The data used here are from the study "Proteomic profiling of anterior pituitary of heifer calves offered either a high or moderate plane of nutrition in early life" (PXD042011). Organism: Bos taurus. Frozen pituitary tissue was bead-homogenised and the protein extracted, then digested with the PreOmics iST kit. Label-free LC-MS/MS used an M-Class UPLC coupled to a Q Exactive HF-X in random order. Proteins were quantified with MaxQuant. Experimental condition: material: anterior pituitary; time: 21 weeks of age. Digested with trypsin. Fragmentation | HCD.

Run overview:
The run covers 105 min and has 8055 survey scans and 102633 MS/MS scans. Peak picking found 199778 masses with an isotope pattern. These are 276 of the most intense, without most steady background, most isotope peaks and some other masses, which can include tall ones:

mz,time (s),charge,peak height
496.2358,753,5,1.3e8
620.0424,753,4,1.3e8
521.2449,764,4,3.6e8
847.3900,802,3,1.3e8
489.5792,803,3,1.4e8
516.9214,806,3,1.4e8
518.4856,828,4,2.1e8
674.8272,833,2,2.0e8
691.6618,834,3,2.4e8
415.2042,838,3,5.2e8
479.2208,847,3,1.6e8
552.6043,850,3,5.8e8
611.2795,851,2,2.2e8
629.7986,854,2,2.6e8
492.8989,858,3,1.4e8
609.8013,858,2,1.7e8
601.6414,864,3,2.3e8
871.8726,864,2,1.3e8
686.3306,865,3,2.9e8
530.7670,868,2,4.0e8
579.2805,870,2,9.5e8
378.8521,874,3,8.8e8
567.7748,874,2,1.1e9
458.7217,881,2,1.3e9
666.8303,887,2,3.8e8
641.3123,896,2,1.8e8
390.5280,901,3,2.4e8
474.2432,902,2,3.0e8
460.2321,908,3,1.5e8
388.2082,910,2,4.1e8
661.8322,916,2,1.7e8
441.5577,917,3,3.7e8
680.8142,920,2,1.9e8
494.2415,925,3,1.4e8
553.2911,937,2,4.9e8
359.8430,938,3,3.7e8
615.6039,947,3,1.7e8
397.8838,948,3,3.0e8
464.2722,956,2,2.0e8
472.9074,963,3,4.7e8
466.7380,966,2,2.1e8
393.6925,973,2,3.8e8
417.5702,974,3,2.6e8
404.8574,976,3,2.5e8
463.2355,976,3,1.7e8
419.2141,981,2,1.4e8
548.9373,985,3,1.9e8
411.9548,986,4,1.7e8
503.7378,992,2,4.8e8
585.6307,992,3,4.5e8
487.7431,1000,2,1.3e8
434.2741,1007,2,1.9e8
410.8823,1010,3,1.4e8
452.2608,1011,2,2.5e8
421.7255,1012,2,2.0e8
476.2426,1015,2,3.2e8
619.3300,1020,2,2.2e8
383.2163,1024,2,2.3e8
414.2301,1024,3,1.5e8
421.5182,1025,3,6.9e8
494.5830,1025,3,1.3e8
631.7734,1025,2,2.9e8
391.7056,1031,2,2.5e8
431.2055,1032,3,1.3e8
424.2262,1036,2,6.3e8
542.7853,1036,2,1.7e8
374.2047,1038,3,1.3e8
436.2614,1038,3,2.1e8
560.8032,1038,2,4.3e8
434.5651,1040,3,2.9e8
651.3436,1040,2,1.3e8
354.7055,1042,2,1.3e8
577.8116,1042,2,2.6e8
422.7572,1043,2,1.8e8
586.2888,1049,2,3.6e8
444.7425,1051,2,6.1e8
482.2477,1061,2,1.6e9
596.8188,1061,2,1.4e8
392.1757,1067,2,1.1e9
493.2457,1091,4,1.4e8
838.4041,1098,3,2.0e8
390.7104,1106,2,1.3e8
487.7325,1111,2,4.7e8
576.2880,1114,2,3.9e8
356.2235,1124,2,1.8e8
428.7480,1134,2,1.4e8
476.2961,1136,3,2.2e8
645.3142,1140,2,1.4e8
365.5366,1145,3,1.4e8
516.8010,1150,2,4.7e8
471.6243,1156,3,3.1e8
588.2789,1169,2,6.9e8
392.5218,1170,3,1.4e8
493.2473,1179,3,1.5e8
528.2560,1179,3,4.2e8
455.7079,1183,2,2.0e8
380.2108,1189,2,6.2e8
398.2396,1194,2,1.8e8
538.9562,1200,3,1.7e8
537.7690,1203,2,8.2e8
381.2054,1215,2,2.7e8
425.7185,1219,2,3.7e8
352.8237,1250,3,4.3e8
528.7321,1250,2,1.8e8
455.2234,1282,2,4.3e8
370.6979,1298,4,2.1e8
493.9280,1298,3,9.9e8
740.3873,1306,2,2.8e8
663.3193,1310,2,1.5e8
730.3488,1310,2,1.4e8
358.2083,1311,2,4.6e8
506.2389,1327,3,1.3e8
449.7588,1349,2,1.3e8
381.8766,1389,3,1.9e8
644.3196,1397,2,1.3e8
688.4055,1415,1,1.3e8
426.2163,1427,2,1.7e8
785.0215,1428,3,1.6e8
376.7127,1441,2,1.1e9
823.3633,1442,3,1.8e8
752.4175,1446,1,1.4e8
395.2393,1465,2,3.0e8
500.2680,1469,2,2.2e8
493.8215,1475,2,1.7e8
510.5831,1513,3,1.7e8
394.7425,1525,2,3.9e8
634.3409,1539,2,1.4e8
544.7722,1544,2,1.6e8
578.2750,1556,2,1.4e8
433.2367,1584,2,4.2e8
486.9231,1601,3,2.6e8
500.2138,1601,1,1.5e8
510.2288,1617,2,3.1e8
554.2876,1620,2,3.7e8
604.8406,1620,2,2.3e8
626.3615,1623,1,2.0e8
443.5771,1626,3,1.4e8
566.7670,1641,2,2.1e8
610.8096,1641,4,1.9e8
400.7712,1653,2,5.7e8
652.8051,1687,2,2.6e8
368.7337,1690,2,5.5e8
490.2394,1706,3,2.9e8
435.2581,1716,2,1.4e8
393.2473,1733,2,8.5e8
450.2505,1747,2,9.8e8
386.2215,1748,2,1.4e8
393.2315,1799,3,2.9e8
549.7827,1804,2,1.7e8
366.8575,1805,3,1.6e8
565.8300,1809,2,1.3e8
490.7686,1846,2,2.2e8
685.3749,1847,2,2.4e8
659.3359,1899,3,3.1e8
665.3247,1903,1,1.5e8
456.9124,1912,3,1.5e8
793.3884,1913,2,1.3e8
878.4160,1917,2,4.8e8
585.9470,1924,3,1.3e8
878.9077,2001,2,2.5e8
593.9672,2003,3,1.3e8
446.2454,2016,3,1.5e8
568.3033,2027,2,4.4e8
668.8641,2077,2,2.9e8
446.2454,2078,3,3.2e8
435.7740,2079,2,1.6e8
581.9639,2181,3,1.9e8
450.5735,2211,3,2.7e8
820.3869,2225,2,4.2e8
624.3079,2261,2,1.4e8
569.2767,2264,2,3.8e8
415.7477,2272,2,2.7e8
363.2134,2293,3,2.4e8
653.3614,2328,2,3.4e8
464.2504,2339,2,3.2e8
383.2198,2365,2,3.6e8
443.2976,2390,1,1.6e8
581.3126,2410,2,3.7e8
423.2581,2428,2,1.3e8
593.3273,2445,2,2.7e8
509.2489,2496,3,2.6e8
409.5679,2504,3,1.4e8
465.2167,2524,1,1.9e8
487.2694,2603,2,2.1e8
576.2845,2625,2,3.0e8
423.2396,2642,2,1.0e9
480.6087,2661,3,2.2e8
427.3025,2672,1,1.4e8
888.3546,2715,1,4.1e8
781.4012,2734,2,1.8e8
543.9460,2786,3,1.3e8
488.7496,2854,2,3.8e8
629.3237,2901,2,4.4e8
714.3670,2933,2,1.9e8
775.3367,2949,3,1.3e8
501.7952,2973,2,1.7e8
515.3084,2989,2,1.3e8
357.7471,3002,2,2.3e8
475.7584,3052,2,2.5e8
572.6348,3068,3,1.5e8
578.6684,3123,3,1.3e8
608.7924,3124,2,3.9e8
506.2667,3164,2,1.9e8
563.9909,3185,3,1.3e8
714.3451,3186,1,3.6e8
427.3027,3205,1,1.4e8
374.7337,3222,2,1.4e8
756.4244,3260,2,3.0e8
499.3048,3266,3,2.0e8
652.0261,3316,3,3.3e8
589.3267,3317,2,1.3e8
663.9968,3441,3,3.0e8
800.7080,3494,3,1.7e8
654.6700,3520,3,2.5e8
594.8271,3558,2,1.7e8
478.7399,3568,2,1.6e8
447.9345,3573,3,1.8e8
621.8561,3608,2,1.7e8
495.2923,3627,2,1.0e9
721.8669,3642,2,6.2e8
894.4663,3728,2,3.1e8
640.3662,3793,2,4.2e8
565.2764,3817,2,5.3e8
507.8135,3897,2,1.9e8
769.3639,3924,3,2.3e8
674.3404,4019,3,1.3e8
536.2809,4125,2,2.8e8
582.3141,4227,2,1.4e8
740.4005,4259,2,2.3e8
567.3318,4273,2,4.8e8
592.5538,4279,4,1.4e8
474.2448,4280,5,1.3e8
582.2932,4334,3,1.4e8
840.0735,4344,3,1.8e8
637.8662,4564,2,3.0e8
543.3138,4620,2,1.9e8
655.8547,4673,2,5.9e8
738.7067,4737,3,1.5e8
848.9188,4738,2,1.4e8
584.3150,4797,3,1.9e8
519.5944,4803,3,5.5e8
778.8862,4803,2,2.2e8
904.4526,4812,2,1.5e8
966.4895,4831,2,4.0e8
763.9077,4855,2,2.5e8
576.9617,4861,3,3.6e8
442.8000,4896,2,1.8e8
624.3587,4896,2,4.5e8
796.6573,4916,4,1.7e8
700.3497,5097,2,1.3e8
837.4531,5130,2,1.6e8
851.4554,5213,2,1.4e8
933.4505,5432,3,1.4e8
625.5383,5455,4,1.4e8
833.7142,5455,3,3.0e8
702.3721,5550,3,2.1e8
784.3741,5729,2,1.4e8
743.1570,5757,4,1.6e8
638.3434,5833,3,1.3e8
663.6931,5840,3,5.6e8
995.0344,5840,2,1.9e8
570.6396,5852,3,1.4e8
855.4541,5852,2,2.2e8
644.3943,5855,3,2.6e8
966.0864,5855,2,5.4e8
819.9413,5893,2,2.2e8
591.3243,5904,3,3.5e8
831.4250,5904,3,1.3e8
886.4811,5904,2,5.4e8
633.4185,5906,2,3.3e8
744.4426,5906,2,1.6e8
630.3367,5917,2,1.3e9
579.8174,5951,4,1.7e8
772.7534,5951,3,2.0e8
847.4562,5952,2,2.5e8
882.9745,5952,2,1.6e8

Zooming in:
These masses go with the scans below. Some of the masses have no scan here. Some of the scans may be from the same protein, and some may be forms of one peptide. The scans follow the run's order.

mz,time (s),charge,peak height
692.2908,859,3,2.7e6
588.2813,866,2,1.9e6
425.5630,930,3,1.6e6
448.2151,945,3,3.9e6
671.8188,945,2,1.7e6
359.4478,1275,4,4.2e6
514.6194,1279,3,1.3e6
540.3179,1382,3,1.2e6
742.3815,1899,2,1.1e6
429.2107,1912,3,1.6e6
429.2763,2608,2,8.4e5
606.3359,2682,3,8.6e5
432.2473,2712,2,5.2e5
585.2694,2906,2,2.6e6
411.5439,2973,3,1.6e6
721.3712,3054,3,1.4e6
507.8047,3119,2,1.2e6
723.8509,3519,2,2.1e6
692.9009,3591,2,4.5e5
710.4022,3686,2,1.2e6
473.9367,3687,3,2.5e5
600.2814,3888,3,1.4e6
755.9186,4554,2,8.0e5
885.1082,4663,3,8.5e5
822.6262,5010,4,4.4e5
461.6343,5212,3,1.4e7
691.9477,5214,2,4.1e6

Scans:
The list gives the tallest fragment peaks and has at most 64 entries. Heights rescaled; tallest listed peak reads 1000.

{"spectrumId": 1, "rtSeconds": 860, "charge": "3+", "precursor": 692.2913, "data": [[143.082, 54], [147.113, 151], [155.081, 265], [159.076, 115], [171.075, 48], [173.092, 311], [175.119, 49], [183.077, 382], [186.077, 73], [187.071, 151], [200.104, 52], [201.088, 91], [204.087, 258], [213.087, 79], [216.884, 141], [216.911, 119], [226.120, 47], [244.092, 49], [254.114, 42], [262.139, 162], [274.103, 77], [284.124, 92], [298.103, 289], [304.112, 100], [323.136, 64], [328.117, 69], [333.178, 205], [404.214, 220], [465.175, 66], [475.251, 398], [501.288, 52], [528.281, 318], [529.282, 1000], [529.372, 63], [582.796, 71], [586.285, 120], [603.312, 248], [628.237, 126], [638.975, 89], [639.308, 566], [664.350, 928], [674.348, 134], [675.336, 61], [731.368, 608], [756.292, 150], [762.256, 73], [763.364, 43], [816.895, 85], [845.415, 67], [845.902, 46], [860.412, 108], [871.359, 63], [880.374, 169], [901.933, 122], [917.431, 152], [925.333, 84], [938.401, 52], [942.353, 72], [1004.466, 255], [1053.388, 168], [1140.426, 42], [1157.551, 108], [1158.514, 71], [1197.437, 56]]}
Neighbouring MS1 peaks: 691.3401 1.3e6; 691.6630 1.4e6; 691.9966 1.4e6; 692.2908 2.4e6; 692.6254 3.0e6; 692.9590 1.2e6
ID: EADPDDHYQSGEGAQAAADK - 0.99
Source protein: Inositol 1,4,5-trisphosphate-gated calcium channel ITPR1 (ITPR1, Q9TU34)
Peak labels:
ion	m/z
AA internal	143.08
y1	147.11
AD-28 internal	159.08
a2	173.09
b2-18	183.08
AD internal	187.07
AQ internal	200.10
b2	201.09
DP internal	213.09
GEG internal	244.09
y2	262.14
SGE internal	274.10
ADP internal	284.12
b3-18	298.10
y3	333.18
y4	404.21
PDDH internal	465.18
y5	475.25
y6-17	586.29
y6	603.31
PDDHY internal	628.24
y7	674.35
y8	731.37
PDDHYQ internal	756.29
y9	860.41
y17^2+	880.37
y10	917.43
b8-18	925.33
y11	1004.47
b9-18	1053.39
b10-18	1140.43
b11-18	1197.44

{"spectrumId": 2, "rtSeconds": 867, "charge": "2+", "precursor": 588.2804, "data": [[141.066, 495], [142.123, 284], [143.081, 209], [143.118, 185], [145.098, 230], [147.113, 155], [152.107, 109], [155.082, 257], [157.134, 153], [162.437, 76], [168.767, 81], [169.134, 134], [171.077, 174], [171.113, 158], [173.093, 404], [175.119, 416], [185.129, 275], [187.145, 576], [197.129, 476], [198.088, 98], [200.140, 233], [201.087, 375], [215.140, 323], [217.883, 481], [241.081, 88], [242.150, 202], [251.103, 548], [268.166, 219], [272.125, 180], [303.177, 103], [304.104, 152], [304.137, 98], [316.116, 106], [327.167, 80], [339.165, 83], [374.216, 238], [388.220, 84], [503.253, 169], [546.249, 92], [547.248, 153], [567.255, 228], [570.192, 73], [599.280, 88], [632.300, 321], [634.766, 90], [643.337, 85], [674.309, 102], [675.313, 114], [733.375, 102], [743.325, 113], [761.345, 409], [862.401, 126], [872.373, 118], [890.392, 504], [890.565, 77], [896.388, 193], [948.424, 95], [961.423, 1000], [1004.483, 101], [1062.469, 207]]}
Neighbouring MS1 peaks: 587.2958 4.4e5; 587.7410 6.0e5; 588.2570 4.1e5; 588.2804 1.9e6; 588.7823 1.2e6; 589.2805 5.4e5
ID: LTAEEEEAQR - 0.99
Source protein: Sodium/calcium exchanger 1 (SLC8A2, E1B7D0)
Peak labels:
ion	m/z
y1	175.12
a2	187.15
b2-18	197.13
b2	215.14
b3-18	268.17
y2	303.18
y3	374.22
y4	503.25
y5	632.30
y6-18	743.33
y6	761.35
y7-18	872.37
y7	890.39
y8	961.42
y9	1062.47

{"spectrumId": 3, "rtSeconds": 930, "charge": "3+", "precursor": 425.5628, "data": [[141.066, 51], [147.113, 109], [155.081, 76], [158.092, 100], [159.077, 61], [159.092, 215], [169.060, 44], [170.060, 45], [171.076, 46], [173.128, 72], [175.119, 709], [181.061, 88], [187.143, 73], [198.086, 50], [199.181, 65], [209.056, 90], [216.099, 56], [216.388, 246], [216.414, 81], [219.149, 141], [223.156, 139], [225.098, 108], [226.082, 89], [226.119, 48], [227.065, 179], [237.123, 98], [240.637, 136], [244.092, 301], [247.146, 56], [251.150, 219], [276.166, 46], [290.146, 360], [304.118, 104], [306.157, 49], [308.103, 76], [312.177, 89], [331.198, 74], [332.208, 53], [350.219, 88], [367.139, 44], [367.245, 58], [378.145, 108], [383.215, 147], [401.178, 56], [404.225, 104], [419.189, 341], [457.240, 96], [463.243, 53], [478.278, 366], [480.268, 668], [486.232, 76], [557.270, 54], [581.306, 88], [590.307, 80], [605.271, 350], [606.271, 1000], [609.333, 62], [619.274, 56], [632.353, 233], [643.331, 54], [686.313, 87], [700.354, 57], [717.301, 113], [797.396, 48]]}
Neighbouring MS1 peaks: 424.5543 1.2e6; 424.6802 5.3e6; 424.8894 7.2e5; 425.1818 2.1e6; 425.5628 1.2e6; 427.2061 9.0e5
ID: HIVQPGYPAHR - 0.99
Source protein: Dephospho-CoA kinase domain-containing protein (DCAKD, Q3ZBS0)
Peak labels:
ion	m/z
y1-17	158.09
y1	175.12
a2	223.16
y4^2+	240.64
b2	251.15
PAH internal	306.16
y2	312.18
b3-18	332.21
b3	350.22
y3	383.22
b4	478.28
y4	480.27
PGYPA internal	486.23
b6	632.35
y5	643.33
y6	700.35

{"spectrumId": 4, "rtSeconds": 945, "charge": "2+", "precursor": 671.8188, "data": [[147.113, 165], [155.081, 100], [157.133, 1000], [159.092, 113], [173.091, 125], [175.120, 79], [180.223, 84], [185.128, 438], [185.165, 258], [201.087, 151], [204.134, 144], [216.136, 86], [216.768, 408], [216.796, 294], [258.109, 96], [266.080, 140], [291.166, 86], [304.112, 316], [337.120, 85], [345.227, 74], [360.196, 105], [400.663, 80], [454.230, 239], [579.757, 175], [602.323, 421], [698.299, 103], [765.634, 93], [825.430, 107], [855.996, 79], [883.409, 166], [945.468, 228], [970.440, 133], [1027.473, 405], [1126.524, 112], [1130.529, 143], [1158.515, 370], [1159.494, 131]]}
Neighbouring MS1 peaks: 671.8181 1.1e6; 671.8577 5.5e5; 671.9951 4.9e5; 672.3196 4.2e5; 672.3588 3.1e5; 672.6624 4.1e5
ID: AIMGSGKEDYSGK - 0.99
Source protein: Spermine synthase (SMS, Q3SZA5)
Peak labels:
ion	m/z
y1	147.11
a2	157.13
b2	185.13
y2	204.13
y3	291.17
y4	454.23
y11^2+	579.76
y6	698.30
y8	883.41
y9	970.44
y10	1027.47
y11	1158.52

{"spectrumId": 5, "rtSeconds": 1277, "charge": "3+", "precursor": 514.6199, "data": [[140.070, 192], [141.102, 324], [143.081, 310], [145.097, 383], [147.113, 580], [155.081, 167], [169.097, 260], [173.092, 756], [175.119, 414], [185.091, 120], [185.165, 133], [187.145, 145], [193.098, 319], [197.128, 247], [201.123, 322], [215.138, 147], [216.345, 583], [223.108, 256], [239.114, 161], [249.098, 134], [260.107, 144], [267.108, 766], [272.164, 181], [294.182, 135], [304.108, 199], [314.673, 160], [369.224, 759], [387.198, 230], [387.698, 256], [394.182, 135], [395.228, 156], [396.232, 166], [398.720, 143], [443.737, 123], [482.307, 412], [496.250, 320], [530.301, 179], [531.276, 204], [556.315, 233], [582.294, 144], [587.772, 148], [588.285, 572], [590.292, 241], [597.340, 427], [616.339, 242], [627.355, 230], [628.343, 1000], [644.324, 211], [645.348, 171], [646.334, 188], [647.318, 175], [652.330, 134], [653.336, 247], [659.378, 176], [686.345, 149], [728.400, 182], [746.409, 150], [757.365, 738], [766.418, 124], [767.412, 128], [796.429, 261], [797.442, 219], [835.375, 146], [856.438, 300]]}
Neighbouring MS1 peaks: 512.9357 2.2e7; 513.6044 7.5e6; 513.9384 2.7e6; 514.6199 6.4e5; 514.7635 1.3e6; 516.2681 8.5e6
ID: TPHPVLTPAPANQAK - 0.60
Source protein: Nuclear pore complex protein Nup214 (NUP214, F1MH31), if the peptide is right
Peak labels:
ion	m/z
y1	147.11
y2-17	201.12
y6^2+	314.67
y8^2+	398.72
b6-18	627.36
y6	628.34
b7-18	728.40
b7	746.41
y8	796.43
Probably co-isolated: TAVC[Carbamidomethyl]DIPPR/2 at m/z 514.76, with b2 173.09, y1 175.12, y3 369.22, y4 482.31, y6 757.37, y7 856.44

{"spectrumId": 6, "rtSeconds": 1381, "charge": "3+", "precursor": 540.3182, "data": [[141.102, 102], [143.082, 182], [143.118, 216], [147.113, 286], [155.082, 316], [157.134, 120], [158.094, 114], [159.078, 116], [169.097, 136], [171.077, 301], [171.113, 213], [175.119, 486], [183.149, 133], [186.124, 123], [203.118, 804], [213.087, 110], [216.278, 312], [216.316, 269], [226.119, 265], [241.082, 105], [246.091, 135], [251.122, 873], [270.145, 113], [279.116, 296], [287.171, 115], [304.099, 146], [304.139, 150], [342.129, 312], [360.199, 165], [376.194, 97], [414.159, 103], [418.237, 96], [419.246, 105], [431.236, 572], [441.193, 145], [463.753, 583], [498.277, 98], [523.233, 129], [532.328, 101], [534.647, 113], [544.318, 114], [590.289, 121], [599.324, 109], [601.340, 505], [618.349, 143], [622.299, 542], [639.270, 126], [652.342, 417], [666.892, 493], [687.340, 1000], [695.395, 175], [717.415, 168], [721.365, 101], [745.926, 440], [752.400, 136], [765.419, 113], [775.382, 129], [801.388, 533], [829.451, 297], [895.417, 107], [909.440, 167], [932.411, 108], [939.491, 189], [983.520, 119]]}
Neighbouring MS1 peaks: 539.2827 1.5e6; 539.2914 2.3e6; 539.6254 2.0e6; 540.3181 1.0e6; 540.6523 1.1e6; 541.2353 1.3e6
ID: KGTPLLTRPAPPGASR - 0.80
Source protein: Elastin microfibril interfacer 3 (EMILIN3, F1N2E4), if the peptide is right
Peak labels:
ion	m/z
y1-17	158.09
b2-17	169.10
y1	175.12
b2	186.12
b3-17	270.15
b3	287.17
precursor-17^3+	534.65
y13^2+	666.89
y14^2+	717.42
y15^2+	745.93
y8	752.40

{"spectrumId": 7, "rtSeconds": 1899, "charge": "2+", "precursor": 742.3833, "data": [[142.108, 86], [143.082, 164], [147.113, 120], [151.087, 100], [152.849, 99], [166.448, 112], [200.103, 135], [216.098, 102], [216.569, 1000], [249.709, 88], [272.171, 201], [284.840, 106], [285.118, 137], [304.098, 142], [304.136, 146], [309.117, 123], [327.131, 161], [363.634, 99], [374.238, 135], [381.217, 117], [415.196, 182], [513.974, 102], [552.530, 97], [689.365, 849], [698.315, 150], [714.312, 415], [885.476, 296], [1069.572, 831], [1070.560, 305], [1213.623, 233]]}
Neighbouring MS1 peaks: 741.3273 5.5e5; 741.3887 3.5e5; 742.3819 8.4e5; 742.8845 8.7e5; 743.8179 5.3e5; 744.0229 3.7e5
ID: AAQGSPSPVPSMVQK - 0.99
Source protein: Nuclear pore complex protein Nup214 (NUP214, F1MH31)
Peak labels:
ion	m/z
b2	143.08
y1	147.11
AQ internal	200.10
y3	374.24
b5	415.20
y6	689.37
y8	885.48
y10	1069.57
y12	1213.62

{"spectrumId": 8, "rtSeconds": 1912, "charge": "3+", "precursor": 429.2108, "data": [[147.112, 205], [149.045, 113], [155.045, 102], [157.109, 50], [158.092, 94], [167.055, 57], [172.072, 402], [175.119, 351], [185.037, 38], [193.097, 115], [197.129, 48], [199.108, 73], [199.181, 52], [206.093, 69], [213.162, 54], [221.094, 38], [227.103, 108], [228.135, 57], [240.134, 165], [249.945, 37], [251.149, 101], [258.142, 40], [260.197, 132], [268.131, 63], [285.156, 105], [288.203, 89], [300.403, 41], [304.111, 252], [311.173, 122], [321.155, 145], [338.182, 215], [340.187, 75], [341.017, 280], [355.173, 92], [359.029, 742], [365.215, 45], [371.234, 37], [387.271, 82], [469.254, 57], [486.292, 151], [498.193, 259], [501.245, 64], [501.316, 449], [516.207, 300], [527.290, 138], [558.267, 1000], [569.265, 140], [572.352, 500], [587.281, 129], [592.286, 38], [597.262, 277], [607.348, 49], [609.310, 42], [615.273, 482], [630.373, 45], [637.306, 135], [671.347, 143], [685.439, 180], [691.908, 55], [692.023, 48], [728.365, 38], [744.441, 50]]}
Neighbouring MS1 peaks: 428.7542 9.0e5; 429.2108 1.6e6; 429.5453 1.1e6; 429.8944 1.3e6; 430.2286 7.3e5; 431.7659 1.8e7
ID: EDRDVLGYYR - 0.99
Source protein: Inositol 1,4,5-trisphosphate-gated calcium channel ITPR1 (ITPR1, Q9TU34)
Peak labels:
ion	m/z
y1-18	157.11
y1-17	158.09
y1	175.12
y2-17	321.16
y2	338.18
b4-18	498.19
y3	501.25
b4	516.21
y4	558.27
a5	587.28
b5-18	597.26
b5	615.27
y5	671.35
b6	728.37
Probably co-isolated: GNLANVIR/2 at m/z 428.75, with b2 172.07, b3 285.16, y2 288.20, y3 387.27, y4 501.32, y5 572.35, y6 685.44

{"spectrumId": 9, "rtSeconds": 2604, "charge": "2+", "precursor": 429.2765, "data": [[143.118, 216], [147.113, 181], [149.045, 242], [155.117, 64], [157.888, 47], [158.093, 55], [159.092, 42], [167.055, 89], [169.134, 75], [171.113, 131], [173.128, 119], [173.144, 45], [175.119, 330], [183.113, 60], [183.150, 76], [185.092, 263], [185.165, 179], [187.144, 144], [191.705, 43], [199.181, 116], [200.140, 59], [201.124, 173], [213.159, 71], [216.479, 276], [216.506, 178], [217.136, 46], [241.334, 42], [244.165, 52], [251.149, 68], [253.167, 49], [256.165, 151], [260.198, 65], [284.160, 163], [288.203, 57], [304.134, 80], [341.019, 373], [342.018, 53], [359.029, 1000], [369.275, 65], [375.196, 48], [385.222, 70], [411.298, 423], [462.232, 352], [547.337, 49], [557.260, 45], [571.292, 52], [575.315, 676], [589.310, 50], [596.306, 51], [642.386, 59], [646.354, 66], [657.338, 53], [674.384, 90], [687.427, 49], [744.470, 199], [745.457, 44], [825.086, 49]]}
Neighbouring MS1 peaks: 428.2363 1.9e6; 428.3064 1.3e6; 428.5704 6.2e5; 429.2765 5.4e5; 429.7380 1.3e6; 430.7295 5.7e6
ID: LGNSLLLK - 0.40
Source protein: Cleavage and polyadenylation specificity factor subunit 1 (CPSF1, Q10569), if the peptide is right
Peak labels:
ion	m/z
a2	143.12
y1	147.11
b2	171.11
y2	260.20
y6	687.43
y7	744.47

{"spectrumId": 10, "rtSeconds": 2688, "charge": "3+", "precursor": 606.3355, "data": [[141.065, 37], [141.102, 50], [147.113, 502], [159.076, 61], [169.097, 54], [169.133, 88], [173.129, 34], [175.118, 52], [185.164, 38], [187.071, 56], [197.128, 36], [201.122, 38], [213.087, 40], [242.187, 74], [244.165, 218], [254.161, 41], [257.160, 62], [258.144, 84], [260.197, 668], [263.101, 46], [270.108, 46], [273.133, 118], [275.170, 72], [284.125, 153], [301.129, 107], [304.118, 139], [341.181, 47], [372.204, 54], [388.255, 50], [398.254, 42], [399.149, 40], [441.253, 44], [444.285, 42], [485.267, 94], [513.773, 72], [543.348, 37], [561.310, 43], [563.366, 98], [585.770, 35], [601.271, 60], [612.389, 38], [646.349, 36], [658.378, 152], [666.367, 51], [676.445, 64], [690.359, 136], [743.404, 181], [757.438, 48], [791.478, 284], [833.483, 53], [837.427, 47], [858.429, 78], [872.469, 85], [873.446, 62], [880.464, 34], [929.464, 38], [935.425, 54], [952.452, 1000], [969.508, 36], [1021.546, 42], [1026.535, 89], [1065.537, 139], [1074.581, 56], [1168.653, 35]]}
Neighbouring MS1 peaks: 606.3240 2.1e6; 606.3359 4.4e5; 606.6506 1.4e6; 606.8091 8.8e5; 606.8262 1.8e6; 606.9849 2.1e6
ID: PRPVILDPADPTGNVAGK - 0.99
Source protein: 2'-5' oligoadenylate synthase (OAS1Y, F1MV66)
Peak labels:
ion	m/z
y1	147.11
b2	254.16
y3-18	257.16
y3-17	258.14
y3	275.17
DPA internal	284.13
y8^2+	372.20
DPAD internal	399.15
b5	563.37
y7	646.35
b6	676.45
y8	743.40
b7	791.48
y9	858.43
y10	929.46
b10	1074.58

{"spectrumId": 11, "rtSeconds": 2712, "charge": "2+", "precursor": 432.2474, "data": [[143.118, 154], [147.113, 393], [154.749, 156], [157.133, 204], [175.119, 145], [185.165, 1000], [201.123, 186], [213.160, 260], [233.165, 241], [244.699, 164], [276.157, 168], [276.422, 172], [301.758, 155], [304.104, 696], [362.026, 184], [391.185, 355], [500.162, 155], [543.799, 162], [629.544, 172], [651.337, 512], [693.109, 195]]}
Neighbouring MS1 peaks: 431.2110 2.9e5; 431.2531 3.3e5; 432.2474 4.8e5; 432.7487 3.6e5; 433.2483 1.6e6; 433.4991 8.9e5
ID: LVFIDEK - 0.55
Source protein: WD repeat domain 19 (WDR19, A0AAA9SHW9), if the peptide is right
Peak labels:
ion	m/z
y1	147.11
a2	185.17
b2	213.16
y2	276.16
y3	391.19
y5	651.34

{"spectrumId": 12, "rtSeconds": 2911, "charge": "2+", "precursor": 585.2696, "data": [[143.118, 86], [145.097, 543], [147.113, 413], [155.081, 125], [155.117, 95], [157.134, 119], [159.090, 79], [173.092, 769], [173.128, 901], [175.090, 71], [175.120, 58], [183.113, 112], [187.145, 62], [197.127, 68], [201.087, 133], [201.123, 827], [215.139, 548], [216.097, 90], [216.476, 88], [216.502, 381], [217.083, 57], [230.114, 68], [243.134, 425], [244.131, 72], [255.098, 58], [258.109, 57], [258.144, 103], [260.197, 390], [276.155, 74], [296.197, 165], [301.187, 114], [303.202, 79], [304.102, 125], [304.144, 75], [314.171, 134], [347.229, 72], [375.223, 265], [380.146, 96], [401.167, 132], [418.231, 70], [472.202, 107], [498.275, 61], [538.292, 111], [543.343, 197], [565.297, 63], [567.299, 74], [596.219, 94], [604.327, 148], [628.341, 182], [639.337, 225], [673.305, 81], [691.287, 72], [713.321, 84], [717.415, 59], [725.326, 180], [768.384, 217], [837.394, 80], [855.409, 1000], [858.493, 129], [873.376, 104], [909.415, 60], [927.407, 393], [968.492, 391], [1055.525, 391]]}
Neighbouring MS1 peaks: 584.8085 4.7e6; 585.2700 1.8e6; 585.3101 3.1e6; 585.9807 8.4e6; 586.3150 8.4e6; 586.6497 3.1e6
ID: LEAMC[Carbamidomethyl]FDGVK - 0.99
Source protein: Eukaryotic translation initiation factor 4C (EIF1AX, Q32LC3)
Peak labels:
ion	m/z
y1	147.11
a2	215.14
b2	243.13
y3	303.20
b3	314.17
y4	418.23
y5	565.30
y6	725.33
y8	927.41
Probably co-isolated: LSISETYDLK/2 at m/z 584.81, with b2 201.12, y2 260.20, y3 375.22, y5 639.34, y7 855.41, b8 909.42, y8 968.49, y9 1055.53

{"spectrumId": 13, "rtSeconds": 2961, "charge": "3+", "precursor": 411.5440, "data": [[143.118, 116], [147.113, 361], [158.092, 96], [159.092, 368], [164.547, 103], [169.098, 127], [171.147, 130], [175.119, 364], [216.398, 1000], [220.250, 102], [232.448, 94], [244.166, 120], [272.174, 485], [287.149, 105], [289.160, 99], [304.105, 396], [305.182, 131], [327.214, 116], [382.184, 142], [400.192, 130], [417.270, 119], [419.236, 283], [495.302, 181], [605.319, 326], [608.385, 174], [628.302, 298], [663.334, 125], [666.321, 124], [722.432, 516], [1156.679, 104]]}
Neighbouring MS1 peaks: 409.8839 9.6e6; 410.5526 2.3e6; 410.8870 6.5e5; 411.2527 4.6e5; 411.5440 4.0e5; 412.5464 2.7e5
ID: ERNLDWFPR - 0.99
Source protein: Inositol 1,4,5-trisphosphate-gated calcium channel ITPR1 (ITPR1, Q9TU34)
Peak labels:
ion	m/z
y1-17	158.09
imm(W)	159.09
y1	175.12
y2	272.17
b3-18	382.18
b3	400.19
y3	419.24
y4	605.32
b5	628.30

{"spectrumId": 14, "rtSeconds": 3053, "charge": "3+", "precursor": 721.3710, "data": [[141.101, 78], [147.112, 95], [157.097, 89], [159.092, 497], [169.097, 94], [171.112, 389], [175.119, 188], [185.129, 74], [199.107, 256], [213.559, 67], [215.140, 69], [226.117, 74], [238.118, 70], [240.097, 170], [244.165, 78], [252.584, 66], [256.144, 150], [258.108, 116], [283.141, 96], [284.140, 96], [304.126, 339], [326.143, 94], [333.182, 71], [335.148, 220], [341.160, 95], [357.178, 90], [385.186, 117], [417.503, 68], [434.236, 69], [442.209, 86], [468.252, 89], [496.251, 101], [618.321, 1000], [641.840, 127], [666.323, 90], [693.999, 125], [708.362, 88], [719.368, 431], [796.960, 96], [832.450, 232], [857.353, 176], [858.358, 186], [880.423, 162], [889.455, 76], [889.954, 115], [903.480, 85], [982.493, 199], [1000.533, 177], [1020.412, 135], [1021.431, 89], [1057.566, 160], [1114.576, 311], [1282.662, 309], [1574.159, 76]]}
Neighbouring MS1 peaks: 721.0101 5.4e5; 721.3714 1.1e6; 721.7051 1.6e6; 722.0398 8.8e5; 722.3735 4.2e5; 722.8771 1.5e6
ID: TPWGLSTHPAGGPALTPSTGTR - 0.75
Peak labels:
ion	m/z
PA-28 internal	141.10
imm(W)	159.09
PA internal	169.10
a2	171.11
y1	175.12
AL internal	185.13
b2	199.11
LT internal	215.14
PAG internal	226.12
PW-28 internal	256.14
PAGG internal	283.14
PW internal	284.14
STH internal	326.14
y3	333.18
PWG internal	341.16
b3	385.19
y4	434.24
b4	442.21
y6	618.32
y14^2+	641.84
y7	719.37
y8	832.45
b8	880.42
y19^2+	889.46
y19^2+ 13C	889.95
y9	903.48
y20^2+	982.49
y10	1000.53
y11	1057.57
y12	1114.58
y14	1282.66

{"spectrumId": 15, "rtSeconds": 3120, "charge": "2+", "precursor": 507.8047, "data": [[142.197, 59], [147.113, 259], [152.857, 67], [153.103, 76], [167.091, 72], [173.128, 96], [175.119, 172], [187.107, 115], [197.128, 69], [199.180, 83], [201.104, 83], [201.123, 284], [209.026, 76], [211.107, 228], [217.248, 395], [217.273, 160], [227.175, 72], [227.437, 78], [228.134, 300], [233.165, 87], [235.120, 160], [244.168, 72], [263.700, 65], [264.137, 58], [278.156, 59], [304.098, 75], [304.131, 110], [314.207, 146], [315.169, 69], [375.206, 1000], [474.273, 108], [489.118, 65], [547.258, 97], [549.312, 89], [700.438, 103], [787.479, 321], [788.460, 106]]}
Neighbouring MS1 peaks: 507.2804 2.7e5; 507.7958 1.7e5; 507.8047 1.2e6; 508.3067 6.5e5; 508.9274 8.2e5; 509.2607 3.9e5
ID: VQSLLVPMK - 0.99
Source protein: Nuclear pore complex protein Nup214 (NUP214, F1MH31)
Peak labels:
ion	m/z
y1	147.11
SL-28 internal	173.13
VP internal	197.13
LL-28 internal	199.18
SL internal	201.12
b2-17	211.11
LL internal	227.18
b2	228.13
y2	278.16
SLL internal	314.21
b3	315.17
y3	375.21
y4	474.27
y6	700.44
y7	787.48

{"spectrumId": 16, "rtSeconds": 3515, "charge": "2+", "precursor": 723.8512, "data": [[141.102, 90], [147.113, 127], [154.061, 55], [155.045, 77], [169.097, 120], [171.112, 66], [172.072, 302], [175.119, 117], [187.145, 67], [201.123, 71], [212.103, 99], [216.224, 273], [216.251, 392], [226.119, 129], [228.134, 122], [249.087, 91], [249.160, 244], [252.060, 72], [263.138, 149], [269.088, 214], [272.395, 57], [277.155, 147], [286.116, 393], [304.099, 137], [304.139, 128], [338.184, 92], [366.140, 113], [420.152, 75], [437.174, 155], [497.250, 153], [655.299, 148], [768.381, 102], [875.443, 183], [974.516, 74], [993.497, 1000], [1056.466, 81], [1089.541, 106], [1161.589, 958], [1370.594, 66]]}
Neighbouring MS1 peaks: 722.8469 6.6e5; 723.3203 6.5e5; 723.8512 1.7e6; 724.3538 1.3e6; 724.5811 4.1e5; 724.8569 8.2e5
ID: NGNPAPQIMWYR - 0.99
Source protein: Basal cell adhesion molecule (BCAM, Q9MZ08)
Peak labels:
ion	m/z
PA-28 internal	141.10
b2-18	154.06
b2-17	155.05
PA internal	169.10
b2	172.07
y1	175.12
NP internal	212.10
PQ internal	226.12
b3-17	269.09
b3	286.12
y2	338.18
b4-17	366.14
b5-17	437.17
y7^2+	497.25
y4	655.30
y5	768.38
y7	993.50
y9	1161.59

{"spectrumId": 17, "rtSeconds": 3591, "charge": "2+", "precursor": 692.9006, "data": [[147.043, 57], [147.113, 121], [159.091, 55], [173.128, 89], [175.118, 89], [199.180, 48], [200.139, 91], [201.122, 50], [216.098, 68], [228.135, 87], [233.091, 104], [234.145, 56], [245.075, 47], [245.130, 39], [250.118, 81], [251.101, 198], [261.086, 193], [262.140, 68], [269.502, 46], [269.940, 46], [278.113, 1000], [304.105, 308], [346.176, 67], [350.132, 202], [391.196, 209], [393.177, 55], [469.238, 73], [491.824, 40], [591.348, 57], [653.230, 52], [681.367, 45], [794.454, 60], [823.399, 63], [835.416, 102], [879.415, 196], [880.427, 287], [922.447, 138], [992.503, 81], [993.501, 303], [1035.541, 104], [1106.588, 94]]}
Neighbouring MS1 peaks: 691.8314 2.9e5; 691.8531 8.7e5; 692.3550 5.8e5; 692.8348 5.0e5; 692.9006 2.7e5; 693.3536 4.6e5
ID: RLAPDQIPFISK - 0.90
Source protein: WD repeat domain 19 (WDR19, A0AAA9SHW9)
Peak labels:
ion	m/z
y1	147.11
y2	234.15
y5	591.35
b6	681.37
b7	794.45
Probably co-isolated: DYALSPEDYALK/2 at m/z 692.83, with b3 350.13, y7 835.42, y8 922.45, y9 1035.54

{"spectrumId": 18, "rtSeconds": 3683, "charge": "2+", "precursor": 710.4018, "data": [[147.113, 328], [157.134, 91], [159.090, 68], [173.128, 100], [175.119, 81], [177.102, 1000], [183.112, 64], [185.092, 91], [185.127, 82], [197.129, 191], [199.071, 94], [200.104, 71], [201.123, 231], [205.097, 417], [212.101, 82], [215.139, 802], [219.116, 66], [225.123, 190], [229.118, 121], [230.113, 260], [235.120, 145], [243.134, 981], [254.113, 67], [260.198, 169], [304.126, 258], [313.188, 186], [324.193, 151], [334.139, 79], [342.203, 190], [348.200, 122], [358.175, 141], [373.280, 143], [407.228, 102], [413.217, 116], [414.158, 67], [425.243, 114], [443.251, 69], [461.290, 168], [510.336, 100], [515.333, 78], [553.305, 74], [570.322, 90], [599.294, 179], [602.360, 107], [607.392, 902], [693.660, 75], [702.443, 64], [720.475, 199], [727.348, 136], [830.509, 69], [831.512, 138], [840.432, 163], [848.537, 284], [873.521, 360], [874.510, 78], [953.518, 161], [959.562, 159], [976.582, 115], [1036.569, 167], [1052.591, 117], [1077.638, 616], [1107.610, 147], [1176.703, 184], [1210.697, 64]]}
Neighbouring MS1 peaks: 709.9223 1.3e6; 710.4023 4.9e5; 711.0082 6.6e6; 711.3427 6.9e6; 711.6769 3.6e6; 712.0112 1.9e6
ID: LAQAYGTLSGLVAR - 0.90
Source protein: Elastin microfibril interfacer 3 (EMILIN3, F1N2E4)
Peak labels:
ion	m/z
a2	157.13
y1	175.12
b2	185.13
b3	313.19
y5	515.33
y6	602.36
y9	873.52
y10	1036.57
y11	1107.61

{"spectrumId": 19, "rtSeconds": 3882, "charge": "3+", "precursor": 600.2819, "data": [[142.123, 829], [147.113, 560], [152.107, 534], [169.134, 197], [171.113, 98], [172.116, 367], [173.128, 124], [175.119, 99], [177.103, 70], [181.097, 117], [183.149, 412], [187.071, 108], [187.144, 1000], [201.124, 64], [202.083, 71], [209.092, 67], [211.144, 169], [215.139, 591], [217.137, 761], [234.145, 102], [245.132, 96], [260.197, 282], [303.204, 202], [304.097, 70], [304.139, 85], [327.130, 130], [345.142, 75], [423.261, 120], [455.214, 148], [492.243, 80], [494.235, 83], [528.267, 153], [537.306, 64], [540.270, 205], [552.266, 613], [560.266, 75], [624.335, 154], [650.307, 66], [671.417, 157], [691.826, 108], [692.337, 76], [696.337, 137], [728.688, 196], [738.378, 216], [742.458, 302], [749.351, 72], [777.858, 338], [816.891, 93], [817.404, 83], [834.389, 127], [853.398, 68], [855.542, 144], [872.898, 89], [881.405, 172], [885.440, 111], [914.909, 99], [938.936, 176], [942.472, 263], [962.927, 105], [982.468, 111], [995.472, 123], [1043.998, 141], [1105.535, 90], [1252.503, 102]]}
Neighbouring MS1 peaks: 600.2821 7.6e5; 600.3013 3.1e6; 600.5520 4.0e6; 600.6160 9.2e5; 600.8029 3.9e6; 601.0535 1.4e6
ID: unassigned

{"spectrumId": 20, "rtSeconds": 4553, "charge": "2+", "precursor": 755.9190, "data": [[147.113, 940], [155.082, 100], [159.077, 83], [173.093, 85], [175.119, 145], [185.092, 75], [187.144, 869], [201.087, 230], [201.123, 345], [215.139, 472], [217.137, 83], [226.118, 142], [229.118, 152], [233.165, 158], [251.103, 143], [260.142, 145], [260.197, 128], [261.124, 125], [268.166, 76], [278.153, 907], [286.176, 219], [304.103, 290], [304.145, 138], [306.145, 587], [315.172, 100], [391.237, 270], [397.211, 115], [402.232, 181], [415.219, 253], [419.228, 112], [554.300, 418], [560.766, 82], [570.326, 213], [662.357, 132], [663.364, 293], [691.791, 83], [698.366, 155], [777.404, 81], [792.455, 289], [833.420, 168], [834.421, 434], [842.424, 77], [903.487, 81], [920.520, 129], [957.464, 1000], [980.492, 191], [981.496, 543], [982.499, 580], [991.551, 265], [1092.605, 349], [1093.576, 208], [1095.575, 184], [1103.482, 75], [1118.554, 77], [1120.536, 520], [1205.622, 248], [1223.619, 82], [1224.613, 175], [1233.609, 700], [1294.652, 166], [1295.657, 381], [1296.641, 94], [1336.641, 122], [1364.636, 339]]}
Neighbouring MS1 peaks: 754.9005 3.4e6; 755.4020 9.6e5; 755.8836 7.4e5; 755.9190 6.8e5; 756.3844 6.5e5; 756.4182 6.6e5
ID: TGFITAQGFQTVLK - 0.99
Source protein: 2'-5' oligoadenylate synthase (OAS1Y, F1MV66)
Peak labels:
ion	m/z
y1	147.11
b2	159.08
y2	260.20
a3	278.15
b3	306.15
b4	419.23
y7	792.46
y8-17	903.49
y8	920.52
y9	991.55
y10	1092.61
Probably co-isolated: TIAEIFGNPNYLR/2 at m/z 754.40, with y1 175.12, b2 215.14, b3 286.18, b4 415.22, y5 662.36, y8 980.49, y9 1093.58

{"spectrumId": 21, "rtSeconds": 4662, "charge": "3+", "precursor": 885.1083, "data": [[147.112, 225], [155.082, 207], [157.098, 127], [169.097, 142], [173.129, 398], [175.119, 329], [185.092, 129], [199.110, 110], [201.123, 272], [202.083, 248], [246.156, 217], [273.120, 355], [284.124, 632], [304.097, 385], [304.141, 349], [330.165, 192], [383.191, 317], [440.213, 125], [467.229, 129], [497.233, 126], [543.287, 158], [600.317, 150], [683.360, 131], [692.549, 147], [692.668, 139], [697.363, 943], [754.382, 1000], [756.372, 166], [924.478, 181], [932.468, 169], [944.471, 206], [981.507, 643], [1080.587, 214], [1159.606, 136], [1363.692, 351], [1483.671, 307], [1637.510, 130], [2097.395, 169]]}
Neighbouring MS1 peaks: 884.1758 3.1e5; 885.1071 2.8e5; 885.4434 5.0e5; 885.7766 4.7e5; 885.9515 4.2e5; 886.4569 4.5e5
ID: SIELDGTFVGAEAPGEVGGLGPGPAEAR - 0.90
Source protein: Sodium/calcium exchanger 1 (SLC8A2, E1B7D0)
Peak labels:
ion	m/z
PG internal	155.08
VG internal	157.10
AP internal	169.10
a2	173.13
y1	175.12
b2	201.12
y2	246.16
PGE internal	284.12
b3	330.17
PGEV internal	383.19
PGEVG internal	440.21
PGEVGG internal	497.23
y5	543.29
y7	697.36
y8	754.38
b9-18	944.47
y11	981.51
y12	1080.59
y15	1363.69

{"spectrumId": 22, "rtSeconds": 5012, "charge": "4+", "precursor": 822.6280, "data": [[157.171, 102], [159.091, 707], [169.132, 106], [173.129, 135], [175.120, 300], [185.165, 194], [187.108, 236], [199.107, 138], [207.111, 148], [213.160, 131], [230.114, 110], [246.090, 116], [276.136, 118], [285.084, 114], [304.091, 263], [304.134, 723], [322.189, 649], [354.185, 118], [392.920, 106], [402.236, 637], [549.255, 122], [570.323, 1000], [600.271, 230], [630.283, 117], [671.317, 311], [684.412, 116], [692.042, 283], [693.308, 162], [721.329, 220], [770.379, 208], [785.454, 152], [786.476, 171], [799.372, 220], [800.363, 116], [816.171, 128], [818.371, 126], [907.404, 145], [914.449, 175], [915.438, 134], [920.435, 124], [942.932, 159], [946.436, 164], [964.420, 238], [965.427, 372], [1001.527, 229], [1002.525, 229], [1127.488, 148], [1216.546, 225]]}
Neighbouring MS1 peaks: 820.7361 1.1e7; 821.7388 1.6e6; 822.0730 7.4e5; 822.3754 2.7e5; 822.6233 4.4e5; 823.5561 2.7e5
ID: KWDGSPVGSWDVSPQEHSDLMFQAYDFR as its M+3 isotope - 0.90
Source protein: 2'-5' oligoadenylate synthase (OAS1Y, F1MV66)
Peak labels:
ion	m/z
imm(W)	159.09
y1	175.12
y2	322.19
y4	600.27
b6	671.32
b7	770.38
y6	799.37
b9	914.45
y7	946.44

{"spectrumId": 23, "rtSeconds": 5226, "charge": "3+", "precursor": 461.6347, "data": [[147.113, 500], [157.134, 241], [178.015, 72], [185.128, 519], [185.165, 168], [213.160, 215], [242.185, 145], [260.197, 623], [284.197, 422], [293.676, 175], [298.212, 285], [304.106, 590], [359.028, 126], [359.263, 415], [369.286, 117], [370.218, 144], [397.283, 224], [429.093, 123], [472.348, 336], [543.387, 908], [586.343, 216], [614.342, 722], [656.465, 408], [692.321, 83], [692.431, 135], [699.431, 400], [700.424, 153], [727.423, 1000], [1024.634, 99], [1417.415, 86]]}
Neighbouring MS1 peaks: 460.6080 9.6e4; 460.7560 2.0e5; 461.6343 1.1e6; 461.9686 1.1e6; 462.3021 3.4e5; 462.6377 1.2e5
ID: VNRPFLIAIVLK - 0.99
Source protein: Serpin A3-1 (SERPINA3-1, Q9TTE1)
Peak labels:
ion	m/z
y1	147.11
IA-28 internal	157.13
IA internal	185.13
IV-28 internal	185.17
IV internal	213.16
y2-18	242.19
y2	260.20
AIV internal	284.20
LIA internal	298.21
y3	359.26
b3	370.22
IAIV internal	397.28
y4	472.35
y5	543.39
a5	586.34
b5	614.34
y6	656.47
a6	699.43
b6	727.42
b9	1024.63

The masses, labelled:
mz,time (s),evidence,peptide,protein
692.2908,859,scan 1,EADPDDHYQSGEGAQAAADK,ITPR1
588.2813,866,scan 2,LTAEEEEAQR,SLC8A2
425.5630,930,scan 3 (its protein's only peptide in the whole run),HIVQPGYPAHR,DCAKD (rests on one peptide)
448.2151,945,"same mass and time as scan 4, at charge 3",AIMGSGKEDYSGK,SMS
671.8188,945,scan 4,AIMGSGKEDYSGK,SMS
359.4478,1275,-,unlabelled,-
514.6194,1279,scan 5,TPHPVLTPAPANQAK (uncertain),"NUP214, if the peptide is right"
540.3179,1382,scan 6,KGTPLLTRPAPPGASR (uncertain),"EMILIN3, if the peptide is right"
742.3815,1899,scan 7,AAQGSPSPVPSMVQK,NUP214
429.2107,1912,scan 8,EDRDVLGYYR,ITPR1
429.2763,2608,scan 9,LGNSLLLK (only a guess),"CPSF1, if the peptide is right"
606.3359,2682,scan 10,PRPVILDPADPTGNVAGK,OAS1Y
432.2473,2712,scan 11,LVFIDEK (uncertain),"WDR19, if the peptide is right"
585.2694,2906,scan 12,LEAMC[Carbamidomethyl]FDGVK,EIF1AX
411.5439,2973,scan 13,ERNLDWFPR,ITPR1
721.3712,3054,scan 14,TPWGLSTHPAGGPALTPSTGTR (uncertain),-
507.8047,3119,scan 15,VQSLLVPMK,NUP214
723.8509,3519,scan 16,NGNPAPQIMWYR,BCAM
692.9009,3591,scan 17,RLAPDQIPFISK,WDR19
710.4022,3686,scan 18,LAQAYGTLSGLVAR,EMILIN3
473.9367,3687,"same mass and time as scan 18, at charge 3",LAQAYGTLSGLVAR,EMILIN3
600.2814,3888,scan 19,unlabelled,-
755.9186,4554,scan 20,TGFITAQGFQTVLK,OAS1Y
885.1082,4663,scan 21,SIELDGTFVGAEAPGEVGGLGPGPAEAR,SLC8A2
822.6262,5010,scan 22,KWDGSPVGSWDVSPQEHSDLMFQAYDFR as its M+3 isotope,OAS1Y
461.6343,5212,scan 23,VNRPFLIAIVLK,SERPINA3-1
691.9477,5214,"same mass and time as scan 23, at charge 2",VNRPFLIAIVLK,SERPINA3-1

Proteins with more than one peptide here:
- Scans 1, 8 and 13: 3 peptides of Inositol 1,4,5-trisphosphate-gated calcium channel ITPR1 (ITPR1, Q9TU34). These scans cover residues 725-734, 1892-1911 and 2628-2636 of its 2709 residues.
- Scans 2 and 21: 2 peptides of Sodium/calcium exchanger 1 (SLC8A2, E1B7D0). These scans cover residues 280-307 and 636-645 of its 922 residues.
- Scans 7 and 15: 2 peptides of Nuclear pore complex protein Nup214 (NUP214, F1MH31). These scans cover residues 136-144 and 697-711 of its 2141 residues. Scan 5 may belong here too.
- Scans 10, 20 and 22: 3 peptides of 2'-5' oligoadenylate synthase (OAS1Y, F1MV66). These scans cover residues 247-260, 294-311 and 334-361 of its 389 residues.